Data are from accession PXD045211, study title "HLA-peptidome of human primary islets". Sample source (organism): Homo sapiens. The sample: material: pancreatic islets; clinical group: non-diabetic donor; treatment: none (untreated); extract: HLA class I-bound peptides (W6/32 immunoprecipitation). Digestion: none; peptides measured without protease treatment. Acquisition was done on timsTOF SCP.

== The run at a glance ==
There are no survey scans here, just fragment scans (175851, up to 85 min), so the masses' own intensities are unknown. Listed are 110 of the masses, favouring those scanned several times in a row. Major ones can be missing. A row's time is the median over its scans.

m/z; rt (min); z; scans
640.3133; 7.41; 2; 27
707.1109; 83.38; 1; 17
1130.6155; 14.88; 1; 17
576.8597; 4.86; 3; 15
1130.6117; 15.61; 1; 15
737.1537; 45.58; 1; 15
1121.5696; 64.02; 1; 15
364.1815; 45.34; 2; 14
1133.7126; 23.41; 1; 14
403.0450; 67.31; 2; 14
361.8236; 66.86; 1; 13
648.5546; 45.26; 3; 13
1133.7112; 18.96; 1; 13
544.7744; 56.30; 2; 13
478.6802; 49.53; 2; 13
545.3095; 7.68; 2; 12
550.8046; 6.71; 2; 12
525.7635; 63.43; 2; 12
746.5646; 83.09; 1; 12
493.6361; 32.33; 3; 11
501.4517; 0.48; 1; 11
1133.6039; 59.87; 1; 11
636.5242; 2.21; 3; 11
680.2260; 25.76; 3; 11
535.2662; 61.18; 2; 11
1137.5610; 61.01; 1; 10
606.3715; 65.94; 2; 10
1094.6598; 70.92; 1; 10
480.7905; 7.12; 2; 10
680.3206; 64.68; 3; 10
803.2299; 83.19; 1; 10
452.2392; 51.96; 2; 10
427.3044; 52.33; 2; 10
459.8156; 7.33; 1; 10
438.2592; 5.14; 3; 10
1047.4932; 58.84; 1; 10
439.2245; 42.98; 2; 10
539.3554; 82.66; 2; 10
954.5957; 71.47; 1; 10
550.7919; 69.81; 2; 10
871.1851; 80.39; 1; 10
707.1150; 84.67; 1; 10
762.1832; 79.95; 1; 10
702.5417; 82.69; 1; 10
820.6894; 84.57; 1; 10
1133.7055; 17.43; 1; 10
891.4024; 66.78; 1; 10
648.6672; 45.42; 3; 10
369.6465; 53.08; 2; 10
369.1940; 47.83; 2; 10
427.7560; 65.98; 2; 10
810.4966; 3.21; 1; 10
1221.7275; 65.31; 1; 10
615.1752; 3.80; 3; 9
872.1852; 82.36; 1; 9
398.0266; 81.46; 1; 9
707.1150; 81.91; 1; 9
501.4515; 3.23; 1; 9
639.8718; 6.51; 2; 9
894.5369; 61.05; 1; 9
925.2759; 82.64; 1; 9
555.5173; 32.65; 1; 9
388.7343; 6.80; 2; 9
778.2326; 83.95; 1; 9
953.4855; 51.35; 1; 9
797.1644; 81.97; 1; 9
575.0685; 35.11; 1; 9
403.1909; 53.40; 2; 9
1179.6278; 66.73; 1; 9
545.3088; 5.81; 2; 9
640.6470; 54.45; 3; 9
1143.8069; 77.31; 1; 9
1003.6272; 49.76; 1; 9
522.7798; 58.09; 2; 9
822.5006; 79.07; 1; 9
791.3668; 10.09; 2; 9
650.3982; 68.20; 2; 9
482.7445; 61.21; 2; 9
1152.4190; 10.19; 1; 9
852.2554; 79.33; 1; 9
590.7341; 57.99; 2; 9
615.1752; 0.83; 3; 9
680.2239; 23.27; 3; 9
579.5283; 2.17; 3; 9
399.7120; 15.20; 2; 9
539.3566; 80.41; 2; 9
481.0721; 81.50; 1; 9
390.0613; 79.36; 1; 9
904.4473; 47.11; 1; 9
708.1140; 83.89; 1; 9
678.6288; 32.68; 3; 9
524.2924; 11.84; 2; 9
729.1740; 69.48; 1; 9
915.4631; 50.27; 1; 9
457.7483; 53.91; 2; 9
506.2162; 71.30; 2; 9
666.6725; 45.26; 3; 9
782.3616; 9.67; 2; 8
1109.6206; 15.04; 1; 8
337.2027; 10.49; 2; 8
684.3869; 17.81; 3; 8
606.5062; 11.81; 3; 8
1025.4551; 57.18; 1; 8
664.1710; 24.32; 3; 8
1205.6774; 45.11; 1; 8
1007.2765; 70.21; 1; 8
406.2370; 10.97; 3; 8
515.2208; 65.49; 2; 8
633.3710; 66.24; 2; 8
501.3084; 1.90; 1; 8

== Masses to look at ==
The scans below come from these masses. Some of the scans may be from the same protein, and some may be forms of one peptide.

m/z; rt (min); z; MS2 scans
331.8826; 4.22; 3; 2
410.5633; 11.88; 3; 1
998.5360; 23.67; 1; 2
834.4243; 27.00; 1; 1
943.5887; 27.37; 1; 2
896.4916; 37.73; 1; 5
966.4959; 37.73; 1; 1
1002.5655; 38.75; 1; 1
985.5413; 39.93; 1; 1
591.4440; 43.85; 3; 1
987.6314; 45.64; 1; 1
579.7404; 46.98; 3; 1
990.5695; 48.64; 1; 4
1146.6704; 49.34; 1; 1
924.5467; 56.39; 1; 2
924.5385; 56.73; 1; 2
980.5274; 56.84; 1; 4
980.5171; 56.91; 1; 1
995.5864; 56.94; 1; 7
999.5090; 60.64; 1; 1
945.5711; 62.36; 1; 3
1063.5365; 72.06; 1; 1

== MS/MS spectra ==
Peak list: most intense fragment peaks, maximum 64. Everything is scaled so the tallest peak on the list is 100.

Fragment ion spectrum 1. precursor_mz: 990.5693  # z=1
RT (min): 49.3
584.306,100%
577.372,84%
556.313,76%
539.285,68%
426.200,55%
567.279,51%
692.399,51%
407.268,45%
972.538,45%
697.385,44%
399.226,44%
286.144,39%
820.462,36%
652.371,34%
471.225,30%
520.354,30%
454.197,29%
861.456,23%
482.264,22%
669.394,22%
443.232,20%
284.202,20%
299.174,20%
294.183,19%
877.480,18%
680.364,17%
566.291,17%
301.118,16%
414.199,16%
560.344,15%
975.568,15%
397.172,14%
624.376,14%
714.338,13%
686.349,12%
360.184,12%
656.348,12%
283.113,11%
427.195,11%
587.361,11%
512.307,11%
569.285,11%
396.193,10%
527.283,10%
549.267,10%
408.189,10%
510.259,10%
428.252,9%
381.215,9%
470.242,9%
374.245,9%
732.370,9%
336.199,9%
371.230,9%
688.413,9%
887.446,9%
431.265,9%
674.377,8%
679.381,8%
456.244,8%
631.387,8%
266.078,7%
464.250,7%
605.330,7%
Peak labels: 294.18 y2 +FK; 407.27 y3 +L; 520.35 y4 +L; 577.37 y5 +G; 692.40 y6 +D; 820.46 y7 +Q; 877.48 y8 +G; 299.17 b3 +IGQ; 414.20 b4 +D; 471.23 b5 +G; 584.31 b6 +L; 697.39 b7 +L; 560.34 y5-NH3; 674.38 y6-H2O; 396.19 b4-H2O; 397.17 b4-NH3; 454.20 b5-NH3; 566.29 b6-H2O; 567.28 b6-NH3; 679.38 b7-H2O; 680.36 b7-NH3; 443.23 a5; 556.31 a6; 669.39 a7; 972.54 parent-H2O; 284.20 GLL internal; 286.14 DGL internal; 301.12 GQD internal; 374.25 LLF internal; 399.23 DGLL internal; 431.27 GLLF internal
Best match: IGQDGLLFK
ID confidence: confident, 99%

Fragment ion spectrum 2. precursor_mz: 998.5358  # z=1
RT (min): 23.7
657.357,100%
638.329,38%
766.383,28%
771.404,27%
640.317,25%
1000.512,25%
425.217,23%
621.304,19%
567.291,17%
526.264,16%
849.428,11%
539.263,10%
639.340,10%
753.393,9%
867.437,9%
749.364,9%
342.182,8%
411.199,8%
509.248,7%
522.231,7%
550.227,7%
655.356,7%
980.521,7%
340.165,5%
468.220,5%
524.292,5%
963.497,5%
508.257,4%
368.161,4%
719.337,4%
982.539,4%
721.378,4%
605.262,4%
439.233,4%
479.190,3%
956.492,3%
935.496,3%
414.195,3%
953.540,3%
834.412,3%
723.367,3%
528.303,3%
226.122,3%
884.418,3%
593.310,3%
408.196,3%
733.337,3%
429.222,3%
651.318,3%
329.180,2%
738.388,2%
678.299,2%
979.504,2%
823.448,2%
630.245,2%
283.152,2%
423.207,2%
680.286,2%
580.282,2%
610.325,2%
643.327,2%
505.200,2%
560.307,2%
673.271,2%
Peak labels: 560.31 y5; 657.36 y6 +P; 771.40 y7 +N; 342.18 b3 +VQN; 439.23 b4 +P; 567.29 b5 +Q; 638.33 b6 +A; 766.38 b7 +Q; 867.44 b8 +T; 753.39 y7-H2O; 621.30 b6-NH3; 749.36 b7-NH3; 849.43 b8-H2O; 610.33 a6; 738.39 a7; 980.52 parent-H2O; 226.12 PQ internal; 340.17 QNP internal; 411.20 NPQA internal; 425.22 PQAQ internal; 468.22 QNPQ internal; 526.26 PQAQT internal; 639.34 b6 13C
Best match: VQNPQAQTI
ID confidence: confident, 99%

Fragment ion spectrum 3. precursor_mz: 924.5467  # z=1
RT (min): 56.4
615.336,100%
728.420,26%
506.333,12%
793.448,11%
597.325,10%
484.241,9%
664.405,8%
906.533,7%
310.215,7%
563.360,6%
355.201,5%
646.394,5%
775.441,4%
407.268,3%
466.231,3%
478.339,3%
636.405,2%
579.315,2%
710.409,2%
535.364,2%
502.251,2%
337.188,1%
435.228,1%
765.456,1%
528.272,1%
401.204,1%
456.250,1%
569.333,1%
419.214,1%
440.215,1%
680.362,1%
Peak labels: 419.21 y4; 615.34 y6 +PV; 728.42 y7 +L; 310.22 b3 +PVL; 407.27 b4 +P; 506.33 b5 +V; 563.36 b6 +G; 664.41 b7 +T; 793.45 b8 +E; 401.20 y4-H2O; 597.33 y6-H2O; 710.41 y7-H2O; 646.39 b7-H2O; 775.44 b8-H2O; 478.34 a5; 535.36 a6; 636.41 a7; 765.46 a8; 906.53 parent-H2O; 355.20 PVGT internal; 484.24 PVGTE internal
Best match: PVLPVGTEL
ID confidence: confident, 99%

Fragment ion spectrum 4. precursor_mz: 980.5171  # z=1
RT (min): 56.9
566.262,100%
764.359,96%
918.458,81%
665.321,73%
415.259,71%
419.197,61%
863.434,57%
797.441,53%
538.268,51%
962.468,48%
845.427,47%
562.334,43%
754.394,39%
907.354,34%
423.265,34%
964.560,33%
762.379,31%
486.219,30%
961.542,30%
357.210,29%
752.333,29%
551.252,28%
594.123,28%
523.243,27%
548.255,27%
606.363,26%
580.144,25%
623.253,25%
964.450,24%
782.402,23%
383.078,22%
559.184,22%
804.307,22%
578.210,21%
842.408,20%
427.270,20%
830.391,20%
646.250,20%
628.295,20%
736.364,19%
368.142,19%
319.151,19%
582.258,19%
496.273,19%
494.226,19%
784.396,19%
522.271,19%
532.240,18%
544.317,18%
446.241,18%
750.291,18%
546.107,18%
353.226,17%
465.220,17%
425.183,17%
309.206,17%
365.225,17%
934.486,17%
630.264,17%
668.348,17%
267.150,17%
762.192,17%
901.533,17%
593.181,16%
Peak labels: 415.26 y4; 562.33 y5 +F; 782.40 y7 +GY; 419.20 b4; 566.26 b5 +F; 764.36 b7 +PT; 863.43 b8 +V; 544.32 y5-H2O; 548.26 b5-H2O; 845.43 b8-H2O; 538.27 a5; 736.36 a7; 465.22 PGYF internal
Best match: TPGYFPTVV
ID confidence: confident, 99%

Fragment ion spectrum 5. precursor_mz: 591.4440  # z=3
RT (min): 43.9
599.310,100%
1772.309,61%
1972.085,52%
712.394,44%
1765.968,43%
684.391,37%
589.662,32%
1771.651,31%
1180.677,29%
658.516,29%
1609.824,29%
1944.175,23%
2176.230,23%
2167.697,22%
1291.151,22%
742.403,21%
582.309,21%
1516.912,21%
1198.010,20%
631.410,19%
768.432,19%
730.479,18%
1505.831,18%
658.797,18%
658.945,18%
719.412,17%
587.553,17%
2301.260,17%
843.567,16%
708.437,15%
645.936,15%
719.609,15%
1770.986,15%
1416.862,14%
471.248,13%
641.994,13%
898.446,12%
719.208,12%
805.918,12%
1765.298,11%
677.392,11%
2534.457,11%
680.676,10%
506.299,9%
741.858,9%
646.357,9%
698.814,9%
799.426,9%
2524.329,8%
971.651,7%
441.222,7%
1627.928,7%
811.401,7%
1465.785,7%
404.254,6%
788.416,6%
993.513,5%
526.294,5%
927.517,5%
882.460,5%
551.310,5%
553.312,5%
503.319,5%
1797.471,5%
Peak labels: no assignments
Best match: unidentified

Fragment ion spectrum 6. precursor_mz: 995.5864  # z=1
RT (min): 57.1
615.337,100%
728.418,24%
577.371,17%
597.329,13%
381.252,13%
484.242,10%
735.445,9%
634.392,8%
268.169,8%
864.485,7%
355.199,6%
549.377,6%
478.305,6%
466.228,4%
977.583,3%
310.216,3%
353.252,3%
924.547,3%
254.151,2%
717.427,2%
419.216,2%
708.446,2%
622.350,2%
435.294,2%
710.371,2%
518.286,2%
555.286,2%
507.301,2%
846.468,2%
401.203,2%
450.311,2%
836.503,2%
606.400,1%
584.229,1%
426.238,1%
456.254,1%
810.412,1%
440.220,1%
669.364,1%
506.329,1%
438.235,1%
Against scan 3, the neutral mass is about 71.04 Da heavier. Recurring here: scan 3's y4, y6 and y7. Shifted by that mass: scan 3's b3 to 381.25 (b4 here), b4 to 478.31 (b5 here), b5 to 577.37 (b6 here), b6 to 634.39 (b7 here), b7 to 735.45 (b8 here).
Peak labels: 419.22 y4; 518.29 y5 +V; 615.34 y6 +P; 728.42 y7 +L; 924.55 y9 +PV; 268.17 b3 +APV; 381.25 b4 +L; 478.31 b5 +P; 577.37 b6 +V; 634.39 b7 +G; 735.45 b8 +T; 864.49 b9 +E; 401.20 y4-H2O; 597.33 y6-H2O; 717.43 b8-H2O; 846.47 b9-H2O; 353.25 a4; 450.31 a5; 549.38 a6; 606.40 a7; 836.50 a9; 977.58 parent-H2O; 254.15 PVG internal; 310.22 PVL internal; 355.20 PVGT internal; 484.24 PVGTE internal; 506.33 PVLPV internal
Best match: APVLPVGTEL
ID confidence: confident, 99%

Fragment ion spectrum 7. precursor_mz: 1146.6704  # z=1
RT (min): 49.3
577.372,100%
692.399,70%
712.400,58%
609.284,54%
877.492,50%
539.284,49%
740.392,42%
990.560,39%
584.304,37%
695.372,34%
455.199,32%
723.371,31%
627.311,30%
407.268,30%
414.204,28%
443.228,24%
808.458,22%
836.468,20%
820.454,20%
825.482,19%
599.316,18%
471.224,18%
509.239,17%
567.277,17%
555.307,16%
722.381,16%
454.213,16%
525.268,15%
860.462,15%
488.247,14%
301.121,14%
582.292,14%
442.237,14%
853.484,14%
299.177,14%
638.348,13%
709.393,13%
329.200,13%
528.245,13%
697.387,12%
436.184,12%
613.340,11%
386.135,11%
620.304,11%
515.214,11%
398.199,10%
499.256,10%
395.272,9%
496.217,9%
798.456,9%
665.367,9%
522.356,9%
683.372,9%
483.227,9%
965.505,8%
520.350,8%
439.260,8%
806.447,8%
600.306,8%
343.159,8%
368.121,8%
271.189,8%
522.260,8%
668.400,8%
Compared with scan 1, the neutral mass is about 156.10 Da heavier. Shared peaks include scan 1's y3, y4, y5, y6, y7 and y8. Shifted by that mass: scan 1's b5 to 627.31 (b7 here), b6 to 740.39 (b8 here), b7 to 853.48 (b9 here).
Peak labels: 407.27 y3 +LFK; 520.35 y4 +L; 577.37 y5 +G; 692.40 y6 +D; 820.45 y7 +Q; 877.49 y8 +G; 990.56 y9 +I; 627.31 b7; 740.39 b8 +L; 853.48 b9 +L; 860.46 y8-NH3; 722.38 b8-H2O; 723.37 b8-NH3; 836.47 b9-NH3; 599.32 a7; 712.40 a8; 825.48 a9; 299.18 IGQ internal; 414.20 IGQD internal
Best match: GVIGQDGLLFK
ID confidence: confident, 99%

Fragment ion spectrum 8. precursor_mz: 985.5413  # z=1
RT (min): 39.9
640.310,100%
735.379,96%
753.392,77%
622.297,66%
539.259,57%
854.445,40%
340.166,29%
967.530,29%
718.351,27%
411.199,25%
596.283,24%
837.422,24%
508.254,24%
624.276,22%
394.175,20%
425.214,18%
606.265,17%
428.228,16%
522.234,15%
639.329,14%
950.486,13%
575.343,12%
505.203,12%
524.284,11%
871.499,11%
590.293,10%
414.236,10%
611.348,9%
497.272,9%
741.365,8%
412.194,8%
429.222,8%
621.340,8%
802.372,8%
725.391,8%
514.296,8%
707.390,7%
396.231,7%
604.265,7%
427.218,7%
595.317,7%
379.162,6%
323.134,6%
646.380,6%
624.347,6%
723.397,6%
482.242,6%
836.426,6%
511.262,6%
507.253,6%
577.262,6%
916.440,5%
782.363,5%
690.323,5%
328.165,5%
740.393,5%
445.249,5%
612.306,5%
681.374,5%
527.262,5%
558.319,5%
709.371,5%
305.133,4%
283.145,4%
Peak labels: 575.34 y5; 646.38 y6 +A; 871.50 y8 +PQ; 340.17 b3 +NPQ; 411.20 b4 +A; 539.26 b5 +Q; 640.31 b6 +T; 753.39 b7 +I; 854.45 b8 +T; 558.32 y5-NH3; 394.18 b4-NH3; 522.23 b5-NH3; 622.30 b6-H2O; 735.38 b7-H2O; 836.43 b8-H2O; 837.42 b8-NH3; 511.26 a5; 612.31 a6; 725.39 a7; 967.53 parent-H2O; 328.17 QAQ internal; 414.24 AQTI internal; 425.21 PQAQ internal
Best match: NPQAQTITL
ID confidence: confident, 99%

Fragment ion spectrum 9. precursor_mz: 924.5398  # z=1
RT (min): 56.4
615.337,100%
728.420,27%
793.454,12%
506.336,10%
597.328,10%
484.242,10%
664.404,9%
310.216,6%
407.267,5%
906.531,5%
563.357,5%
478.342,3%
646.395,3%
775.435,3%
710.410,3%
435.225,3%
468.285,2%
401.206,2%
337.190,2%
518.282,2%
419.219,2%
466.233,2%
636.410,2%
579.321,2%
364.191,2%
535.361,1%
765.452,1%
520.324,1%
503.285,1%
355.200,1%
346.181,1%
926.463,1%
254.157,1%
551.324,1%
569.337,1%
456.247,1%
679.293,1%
The same precursor as scan 3 and at about the same time. Shared peaks include that scan's b4, b5, b6, b7, b8, y4, y6 and y7.
Peak labels: 419.22 y4; 518.28 y5 +V; 615.34 y6 +P; 728.42 y7 +L; 310.22 b3 +PVL; 407.27 b4 +P; 506.34 b5 +V; 563.36 b6 +G; 664.40 b7 +T; 793.45 b8 +E; 401.21 y4-H2O; 597.33 y6-H2O; 710.41 y7-H2O; 646.40 b7-H2O; 775.44 b8-H2O; 478.34 a5; 535.36 a6; 636.41 a7; 765.45 a8; 906.53 parent-H2O; 355.20 PVGT internal; 484.24 PVGTE internal
Best match: PVLPVGTEL
ID confidence: confident, 99%

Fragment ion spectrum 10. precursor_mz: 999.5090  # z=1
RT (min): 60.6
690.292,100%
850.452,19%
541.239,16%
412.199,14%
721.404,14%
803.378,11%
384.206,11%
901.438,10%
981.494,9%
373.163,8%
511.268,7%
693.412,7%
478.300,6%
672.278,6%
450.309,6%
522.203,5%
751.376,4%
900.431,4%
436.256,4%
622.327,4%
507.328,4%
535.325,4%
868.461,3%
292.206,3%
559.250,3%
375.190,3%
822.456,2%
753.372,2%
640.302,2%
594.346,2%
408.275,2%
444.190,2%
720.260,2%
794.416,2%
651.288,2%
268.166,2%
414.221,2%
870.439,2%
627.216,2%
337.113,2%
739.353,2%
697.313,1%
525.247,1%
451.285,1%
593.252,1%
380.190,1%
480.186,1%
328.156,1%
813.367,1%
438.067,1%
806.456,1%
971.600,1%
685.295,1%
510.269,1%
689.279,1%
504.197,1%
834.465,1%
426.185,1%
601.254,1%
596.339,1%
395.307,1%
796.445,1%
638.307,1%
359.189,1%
Peak labels: 522.20 y4; 690.29 y6 +PA; 803.38 y7 +L; 900.43 y8 +P; 478.30 b5; 535.33 b6 +G; 721.40 b7 +W; 850.45 b8 +E; 504.20 y4-H2O; 672.28 y6-H2O; 450.31 a5; 507.33 a6; 693.41 a7; 822.46 a8; 981.49 parent-H2O; 412.20 PAGW internal; 436.26 PLPAG internal; 444.19 AGWE internal; 541.24 PAGWE internal; 622.33 PLPAGW internal
Best match: VPLPAGWEM
ID confidence: confident, 99%

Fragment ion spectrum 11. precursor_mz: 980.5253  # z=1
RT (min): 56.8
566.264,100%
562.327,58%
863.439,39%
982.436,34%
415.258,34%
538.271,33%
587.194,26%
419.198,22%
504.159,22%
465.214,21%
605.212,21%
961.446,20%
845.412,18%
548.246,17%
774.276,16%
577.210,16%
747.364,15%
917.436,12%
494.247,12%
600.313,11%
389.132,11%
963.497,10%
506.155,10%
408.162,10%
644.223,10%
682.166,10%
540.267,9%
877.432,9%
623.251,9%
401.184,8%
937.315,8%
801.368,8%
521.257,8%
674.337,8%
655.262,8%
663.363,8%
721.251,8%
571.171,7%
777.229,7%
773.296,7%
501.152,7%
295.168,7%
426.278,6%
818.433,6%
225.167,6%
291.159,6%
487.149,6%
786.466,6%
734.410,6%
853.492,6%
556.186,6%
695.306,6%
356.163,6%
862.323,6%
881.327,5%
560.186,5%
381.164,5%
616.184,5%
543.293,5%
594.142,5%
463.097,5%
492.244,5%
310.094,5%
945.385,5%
Same precursor as scan 4 and at about the same time. Recurring here: scan 4's b4, b5, b8, y4 and y5.
Peak labels: 415.26 y4; 562.33 y5 +F; 419.20 b4; 566.26 b5 +F; 863.44 b8 +PTV; 401.18 b4-H2O; 538.27 a5; 963.50 parent-NH3; 465.21 PGYF internal
Best match: TPGYFPTVV
ID confidence: probable, 90%

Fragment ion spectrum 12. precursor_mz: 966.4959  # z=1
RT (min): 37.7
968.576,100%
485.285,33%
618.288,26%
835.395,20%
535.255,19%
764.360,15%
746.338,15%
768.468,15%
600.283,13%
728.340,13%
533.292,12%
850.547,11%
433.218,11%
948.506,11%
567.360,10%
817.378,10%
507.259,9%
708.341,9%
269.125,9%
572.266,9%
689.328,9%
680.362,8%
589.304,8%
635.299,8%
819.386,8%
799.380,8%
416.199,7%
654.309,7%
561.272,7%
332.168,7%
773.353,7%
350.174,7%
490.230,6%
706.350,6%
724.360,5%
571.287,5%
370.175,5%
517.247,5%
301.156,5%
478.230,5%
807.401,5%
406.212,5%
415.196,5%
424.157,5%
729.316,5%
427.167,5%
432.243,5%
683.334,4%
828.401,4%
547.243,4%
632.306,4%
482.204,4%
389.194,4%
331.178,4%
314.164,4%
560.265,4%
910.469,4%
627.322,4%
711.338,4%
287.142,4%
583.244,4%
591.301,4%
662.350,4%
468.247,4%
Peak labels: 432.24 y4; 533.29 y5 +T; 680.36 y6 +F; 535.26 b5; 764.36 b7 +TQ; 835.40 b8 +A; 662.35 y6-H2O; 416.20 b4-H2O; 517.25 b5-H2O; 618.29 b6-H2O; 746.34 b7-H2O; 817.38 b8-H2O; 507.26 a5; 807.40 a8; 301.16 TQA internal; 350.17 TFT internal; 478.23 QTFT internal
Best match: GQTFTTQAI
ID confidence: confident, 99%

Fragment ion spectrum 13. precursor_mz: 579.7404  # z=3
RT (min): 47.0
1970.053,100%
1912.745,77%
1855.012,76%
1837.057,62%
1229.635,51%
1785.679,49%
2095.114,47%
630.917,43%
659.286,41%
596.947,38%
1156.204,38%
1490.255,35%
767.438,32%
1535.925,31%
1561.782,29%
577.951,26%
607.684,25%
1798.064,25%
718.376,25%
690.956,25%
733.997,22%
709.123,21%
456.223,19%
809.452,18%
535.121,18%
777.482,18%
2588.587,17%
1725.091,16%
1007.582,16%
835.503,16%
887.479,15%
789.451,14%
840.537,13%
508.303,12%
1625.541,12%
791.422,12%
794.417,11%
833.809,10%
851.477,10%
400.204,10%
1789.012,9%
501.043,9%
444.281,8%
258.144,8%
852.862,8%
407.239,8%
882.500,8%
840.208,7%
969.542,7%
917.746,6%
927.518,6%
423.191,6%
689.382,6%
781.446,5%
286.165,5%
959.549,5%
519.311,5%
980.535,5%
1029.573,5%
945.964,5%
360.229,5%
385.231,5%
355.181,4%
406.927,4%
Peak labels: no assignments
Best match: no reliable match

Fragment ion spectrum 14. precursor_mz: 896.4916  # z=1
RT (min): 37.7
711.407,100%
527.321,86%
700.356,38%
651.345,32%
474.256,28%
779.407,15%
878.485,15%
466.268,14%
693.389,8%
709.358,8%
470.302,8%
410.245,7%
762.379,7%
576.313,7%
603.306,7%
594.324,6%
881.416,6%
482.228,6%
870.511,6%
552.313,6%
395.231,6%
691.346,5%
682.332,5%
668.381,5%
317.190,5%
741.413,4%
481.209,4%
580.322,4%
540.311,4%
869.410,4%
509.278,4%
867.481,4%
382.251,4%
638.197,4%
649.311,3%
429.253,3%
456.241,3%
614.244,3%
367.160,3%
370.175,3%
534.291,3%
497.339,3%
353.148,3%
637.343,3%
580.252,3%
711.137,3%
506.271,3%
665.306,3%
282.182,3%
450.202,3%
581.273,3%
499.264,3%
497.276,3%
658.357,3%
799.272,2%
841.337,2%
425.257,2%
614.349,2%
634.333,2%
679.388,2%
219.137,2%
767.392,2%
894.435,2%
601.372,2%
Peak labels: 317.19 y4; 527.32 y6 +PL; 614.35 y7 +S; 711.41 y8 +P; 370.18 b4; 580.32 b6 +PL; 637.34 b7 +G; 779.41 b9 +AA; 693.39 y8-H2O; 450.20 b5-NH3; 691.35 b8-NH3; 762.38 b9-NH3; 552.31 a6; 878.49 parent-H2O; 395.23 PSPL internal; 410.25 PLGAA internal
Best match: GQPSPLGAAV
ID confidence: confident, 99%

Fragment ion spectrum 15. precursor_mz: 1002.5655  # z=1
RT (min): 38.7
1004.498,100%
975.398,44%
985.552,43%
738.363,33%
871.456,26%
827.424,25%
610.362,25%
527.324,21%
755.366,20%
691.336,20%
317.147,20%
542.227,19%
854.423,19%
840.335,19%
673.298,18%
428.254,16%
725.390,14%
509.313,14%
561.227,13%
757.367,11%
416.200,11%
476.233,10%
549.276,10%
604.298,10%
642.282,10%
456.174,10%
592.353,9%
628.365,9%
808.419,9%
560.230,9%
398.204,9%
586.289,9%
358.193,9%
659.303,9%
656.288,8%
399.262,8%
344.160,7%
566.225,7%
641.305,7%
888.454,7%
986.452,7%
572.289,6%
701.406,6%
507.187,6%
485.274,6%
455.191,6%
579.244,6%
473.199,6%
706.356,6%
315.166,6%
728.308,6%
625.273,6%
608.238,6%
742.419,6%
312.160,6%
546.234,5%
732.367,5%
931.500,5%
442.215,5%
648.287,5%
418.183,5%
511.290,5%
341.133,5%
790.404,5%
Peak labels: 476.23 y4; 604.30 y5 +Q; 691.34 y6 +S; 790.40 y7 +V; 399.26 b4; 527.32 b5 +Q; 628.37 b6 +T; 742.42 b7 +N; 871.46 b8 +E; 586.29 y5-H2O; 673.30 y6-H2O; 509.31 b5-H2O; 610.36 b6-H2O; 725.39 b7-NH3; 854.42 b8-NH3; 985.55 parent-NH3; 315.17 VSQ internal; 317.15 SQT internal; 344.16 QTN internal; 428.25 LVSQ internal; 473.20 QTNE internal
Best match: VLVSQTNEL
ID confidence: confident, 99%

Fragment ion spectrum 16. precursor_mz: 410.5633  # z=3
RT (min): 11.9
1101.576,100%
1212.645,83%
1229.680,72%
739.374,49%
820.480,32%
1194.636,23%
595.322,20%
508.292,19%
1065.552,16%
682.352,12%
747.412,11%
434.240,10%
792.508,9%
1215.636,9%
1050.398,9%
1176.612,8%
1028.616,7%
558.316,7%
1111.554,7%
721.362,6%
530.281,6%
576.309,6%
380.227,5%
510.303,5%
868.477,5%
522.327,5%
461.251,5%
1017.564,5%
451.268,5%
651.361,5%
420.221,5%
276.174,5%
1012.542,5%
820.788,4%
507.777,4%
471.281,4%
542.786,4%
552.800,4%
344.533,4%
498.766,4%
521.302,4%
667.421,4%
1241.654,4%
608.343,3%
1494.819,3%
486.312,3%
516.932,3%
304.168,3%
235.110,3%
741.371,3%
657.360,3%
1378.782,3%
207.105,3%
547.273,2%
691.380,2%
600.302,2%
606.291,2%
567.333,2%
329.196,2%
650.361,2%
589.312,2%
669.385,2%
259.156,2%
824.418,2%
Peak labels: 451.27 y3 +LRY; 508.29 y4 +G; 595.32 y5 +S; 682.35 y6 +S; 739.37 y7 +G; 434.24 y8 2+ +K; 507.78 y9 2+ +F; 1101.58 y10 +S; 721.36 y7-H2O; 498.77 y9-H2O 2+; 542.79 y10-NH3 2+; 1229.68 parent; 420.22 SFKG internal
Best match: KSFKGSSGLRY
ID confidence: confident, 99%

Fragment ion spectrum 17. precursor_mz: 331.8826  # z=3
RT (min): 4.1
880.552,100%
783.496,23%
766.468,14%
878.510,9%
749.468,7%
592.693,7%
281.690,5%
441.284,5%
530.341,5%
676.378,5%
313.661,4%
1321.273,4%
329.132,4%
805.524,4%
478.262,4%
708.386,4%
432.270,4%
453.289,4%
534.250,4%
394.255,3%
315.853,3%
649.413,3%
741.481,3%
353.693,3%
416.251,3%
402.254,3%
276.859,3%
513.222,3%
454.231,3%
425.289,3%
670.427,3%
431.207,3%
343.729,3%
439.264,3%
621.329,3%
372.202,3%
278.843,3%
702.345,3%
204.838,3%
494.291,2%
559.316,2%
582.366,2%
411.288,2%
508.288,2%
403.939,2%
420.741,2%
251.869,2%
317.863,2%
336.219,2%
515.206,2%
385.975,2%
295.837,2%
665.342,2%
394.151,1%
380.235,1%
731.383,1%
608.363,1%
Peak labels: 402.25 y4; 530.34 y5 +K; 343.73 y6 2+ +R; 783.50 y7 +P; 880.55 y8 +P; 649.41 b6; 805.52 b7 +R; 766.47 y7-NH3; 432.27 y8-NH3 2+; 394.26 b7-H2O 2+
Best match: LPPRKGRGL
ID confidence: confident, 99%

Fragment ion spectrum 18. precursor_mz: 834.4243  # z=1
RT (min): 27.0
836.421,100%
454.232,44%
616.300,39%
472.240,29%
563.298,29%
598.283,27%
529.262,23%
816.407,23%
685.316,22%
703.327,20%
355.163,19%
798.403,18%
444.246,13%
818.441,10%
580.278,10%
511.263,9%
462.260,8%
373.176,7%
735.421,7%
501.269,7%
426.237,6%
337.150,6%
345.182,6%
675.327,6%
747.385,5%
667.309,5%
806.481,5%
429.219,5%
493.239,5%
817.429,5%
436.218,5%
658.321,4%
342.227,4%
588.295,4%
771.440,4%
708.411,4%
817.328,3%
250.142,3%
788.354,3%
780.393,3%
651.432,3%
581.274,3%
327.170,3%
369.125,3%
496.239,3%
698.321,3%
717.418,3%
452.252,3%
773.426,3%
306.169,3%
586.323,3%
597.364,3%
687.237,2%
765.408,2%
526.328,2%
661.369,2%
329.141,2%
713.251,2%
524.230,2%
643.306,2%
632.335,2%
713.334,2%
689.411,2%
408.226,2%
Peak labels: 306.17 y3 +SSL; 462.26 y5 +VG; 563.30 y6 +T; 747.39 y8 +PS; 373.18 b4; 472.24 b5 +V; 529.26 b6 +G; 616.30 b7 +S; 703.33 b8 +S; 345.18 y4-H2O; 444.25 y5-H2O; 632.34 y7-H2O; 355.16 b4-H2O; 454.23 b5-H2O; 511.26 b6-H2O; 598.28 b7-H2O; 685.32 b8-H2O; 501.27 a6; 588.30 a7; 675.33 a8; 816.41 parent-H2O
Best match: SPSTVGSSL
ID confidence: confident, 99%

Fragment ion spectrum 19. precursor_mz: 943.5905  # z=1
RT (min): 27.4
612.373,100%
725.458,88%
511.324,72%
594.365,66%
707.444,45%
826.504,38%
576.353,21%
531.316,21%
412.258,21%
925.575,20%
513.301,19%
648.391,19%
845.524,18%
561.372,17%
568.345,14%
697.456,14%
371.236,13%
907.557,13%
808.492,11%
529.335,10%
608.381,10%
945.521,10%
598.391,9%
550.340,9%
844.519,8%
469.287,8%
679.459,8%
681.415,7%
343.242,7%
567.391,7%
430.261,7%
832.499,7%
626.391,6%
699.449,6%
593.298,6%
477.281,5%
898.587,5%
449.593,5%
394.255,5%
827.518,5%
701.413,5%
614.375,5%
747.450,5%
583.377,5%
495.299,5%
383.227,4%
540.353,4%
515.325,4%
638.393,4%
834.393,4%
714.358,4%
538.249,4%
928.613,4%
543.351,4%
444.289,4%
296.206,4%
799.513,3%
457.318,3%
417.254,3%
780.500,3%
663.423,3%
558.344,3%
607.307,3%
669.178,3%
Peak labels: 561.37 y5; 648.39 y6 +S; 747.45 y7 +V; 844.52 y8 +P; 296.21 b3 +VPV; 383.23 b4 +S; 511.32 b5 +K; 612.37 b6 +T; 725.46 b7 +I; 826.50 b8 +T; 543.35 y5-H2O; 594.37 b6-H2O; 707.44 b7-H2O; 808.49 b8-H2O; 697.46 a7; 925.58 parent-H2O; 412.26 PVSK internal; 430.26 SKTI internal; 444.29 KTIT internal; 513.30 PVSKT internal; 626.39 PVSKTI internal; 827.52 b8 13C
Best match: VPVSKTITV
ID confidence: confident, 99%

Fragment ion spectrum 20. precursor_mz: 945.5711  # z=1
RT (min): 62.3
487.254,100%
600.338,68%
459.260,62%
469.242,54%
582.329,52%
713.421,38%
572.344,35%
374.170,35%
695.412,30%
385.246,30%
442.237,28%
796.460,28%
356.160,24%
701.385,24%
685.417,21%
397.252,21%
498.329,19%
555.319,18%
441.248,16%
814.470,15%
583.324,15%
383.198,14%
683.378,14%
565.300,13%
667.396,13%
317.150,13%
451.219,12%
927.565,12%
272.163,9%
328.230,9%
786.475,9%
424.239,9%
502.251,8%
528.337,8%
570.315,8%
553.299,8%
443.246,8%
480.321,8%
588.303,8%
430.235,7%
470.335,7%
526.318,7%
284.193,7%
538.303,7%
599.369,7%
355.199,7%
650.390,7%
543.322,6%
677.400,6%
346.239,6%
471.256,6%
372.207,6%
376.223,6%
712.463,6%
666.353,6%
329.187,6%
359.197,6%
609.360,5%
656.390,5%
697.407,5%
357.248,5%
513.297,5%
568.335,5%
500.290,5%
Peak labels: 346.24 y3 +LTL; 317.15 b3 +SQT; 374.17 b4 +G; 487.25 b5 +I; 600.34 b6 +I; 713.42 b7 +L; 814.47 b8 +T; 328.23 y3-H2O; 712.46 y7-H2O; 356.16 b4-H2O; 469.24 b5-H2O; 582.33 b6-H2O; 695.41 b7-H2O; 796.46 b8-H2O; 459.26 a5; 572.34 a6; 786.48 a8; 927.57 parent-H2O; 272.16 TGI internal; 385.25 TGII internal; 583.32 b6-H2O 13C
Best match: SQTGIILTL
ID confidence: probable, 95%

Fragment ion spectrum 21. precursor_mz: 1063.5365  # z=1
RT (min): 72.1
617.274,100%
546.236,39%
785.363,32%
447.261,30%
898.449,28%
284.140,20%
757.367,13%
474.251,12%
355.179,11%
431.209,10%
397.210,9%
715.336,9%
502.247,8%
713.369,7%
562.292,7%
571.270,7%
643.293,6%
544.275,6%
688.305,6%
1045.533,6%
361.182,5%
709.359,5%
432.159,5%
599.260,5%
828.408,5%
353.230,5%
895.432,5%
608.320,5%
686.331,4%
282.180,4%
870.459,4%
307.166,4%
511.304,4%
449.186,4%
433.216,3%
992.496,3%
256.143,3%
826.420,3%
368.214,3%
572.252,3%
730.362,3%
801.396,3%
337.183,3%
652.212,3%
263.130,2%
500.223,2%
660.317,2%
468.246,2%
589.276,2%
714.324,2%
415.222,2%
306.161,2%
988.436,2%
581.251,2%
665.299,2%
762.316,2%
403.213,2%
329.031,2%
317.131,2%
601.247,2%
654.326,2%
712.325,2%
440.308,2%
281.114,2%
Peak labels: 447.26 y4; 562.29 y5 +D; 709.36 y6 +F; 895.43 y7 +W; 992.50 y8 +P; 355.18 b3 +APW; 502.25 b4 +F; 617.27 b5 +D; 714.32 b6 +P; 785.36 b7 +A; 898.45 b8 +I; 544.28 y5-H2O; 599.26 b5-H2O; 474.25 a4; 589.28 a5; 686.33 a6; 757.37 a7; 870.46 a8; 256.14 PW-CO internal; 282.18 PAI internal; 284.14 PW internal; 397.21 DPAI internal; 431.21 PWF internal; 449.19 WFD internal; 546.24 PWFD internal; 643.29 PWFDP internal
Best match: APWFDPAIF
ID confidence: confident, 99%

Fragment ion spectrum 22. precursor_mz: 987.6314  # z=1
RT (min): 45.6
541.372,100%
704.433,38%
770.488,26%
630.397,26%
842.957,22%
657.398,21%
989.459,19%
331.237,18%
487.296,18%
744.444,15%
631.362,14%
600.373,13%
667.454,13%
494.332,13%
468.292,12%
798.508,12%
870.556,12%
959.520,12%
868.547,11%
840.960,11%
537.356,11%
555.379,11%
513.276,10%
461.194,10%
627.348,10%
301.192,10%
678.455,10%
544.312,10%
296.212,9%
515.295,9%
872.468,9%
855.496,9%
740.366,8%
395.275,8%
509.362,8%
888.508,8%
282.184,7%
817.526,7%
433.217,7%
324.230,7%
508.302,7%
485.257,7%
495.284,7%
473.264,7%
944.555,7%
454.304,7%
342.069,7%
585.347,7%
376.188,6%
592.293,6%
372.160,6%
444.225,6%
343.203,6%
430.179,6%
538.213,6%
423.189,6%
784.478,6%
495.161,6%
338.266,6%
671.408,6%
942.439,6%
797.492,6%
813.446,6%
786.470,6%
Peak labels: 331.24 y3 +IAK; 541.37 y5 +PL; 704.43 y6 +Y; 817.53 y7 +L; 544.31 b5; 657.40 b6 +L; 770.49 b7 +I; 324.23 PLI internal; 487.30 LYPL internal
Best match: AVLYPLIAK
ID confidence: confident, 99%

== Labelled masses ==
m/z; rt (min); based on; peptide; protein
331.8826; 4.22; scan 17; LPPRKGRGL; TCF20 (or a close relative)
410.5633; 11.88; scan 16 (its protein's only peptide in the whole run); KSFKGSSGLRY; ZNF628 (rests on one peptide)
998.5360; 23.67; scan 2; VQNPQAQTI; SP1
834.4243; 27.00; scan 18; SPSTVGSSL; EMSY
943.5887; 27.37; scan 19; VPVSKTITV; EMSY
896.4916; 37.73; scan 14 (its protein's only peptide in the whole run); GQPSPLGAAV; MAPK8 (rests on one peptide)
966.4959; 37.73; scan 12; GQTFTTQAI; SP1
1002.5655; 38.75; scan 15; VLVSQTNEL; TCF20
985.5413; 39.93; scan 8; NPQAQTITL; SP1
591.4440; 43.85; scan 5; not assigned; -
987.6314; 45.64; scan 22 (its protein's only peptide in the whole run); AVLYPLIAK; SLC15A1 (rests on one peptide)
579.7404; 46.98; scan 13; not assigned; -
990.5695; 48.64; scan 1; IGQDGLLFK; EXOSC3
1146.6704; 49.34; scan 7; GVIGQDGLLFK; EXOSC3
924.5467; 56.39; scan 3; PVLPVGTEL; WNK1
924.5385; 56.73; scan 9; PVLPVGTEL; WNK1
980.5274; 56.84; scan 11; TPGYFPTVV; WNK1
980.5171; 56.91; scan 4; TPGYFPTVV; WNK1
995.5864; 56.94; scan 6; APVLPVGTEL; WNK1
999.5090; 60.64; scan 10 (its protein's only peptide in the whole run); VPLPAGWEM; YAP1 (rests on one peptide)
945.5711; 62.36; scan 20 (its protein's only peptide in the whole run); SQTGIILTL; ATP2B4 (rests on one peptide)
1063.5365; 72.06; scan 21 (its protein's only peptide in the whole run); APWFDPAIF; GMPS (rests on one peptide)

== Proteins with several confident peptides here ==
- Scans 1 and 7: 2 peptides of Exosome complex component RRP40 (EXOSC3, Q9NQT5). These scans cover residues 191-201 of its 275 residues.
- Scans 2, 8 and 12: 3 peptides of Transcription factor Sp1 (SP1, P08047). These scans cover residues 422-430 and 474-484 of its 785 residues.
- Scans 3, 4, 6, 9 and 11: 3 peptides of Serine/threonine-protein kinase WNK1 (WNK1, Q9H4A3). These scans cover residues 987-995 and 1759-1768 of its 2382 residues.
- Scans 15 and 17: 2 peptides of Transcription factor 20 (TCF20, Q9UGU0). These scans cover residues 790-798 and 1342-1350 of its 1960 residues. 1 of the peptides could also come from a close relative.
- Scans 18 and 19: 2 peptides of BRCA2-interacting transcriptional repressor EMSY (EMSY, Q7Z589). These scans cover residues 225-233 and 1213-1221 of its 1322 residues.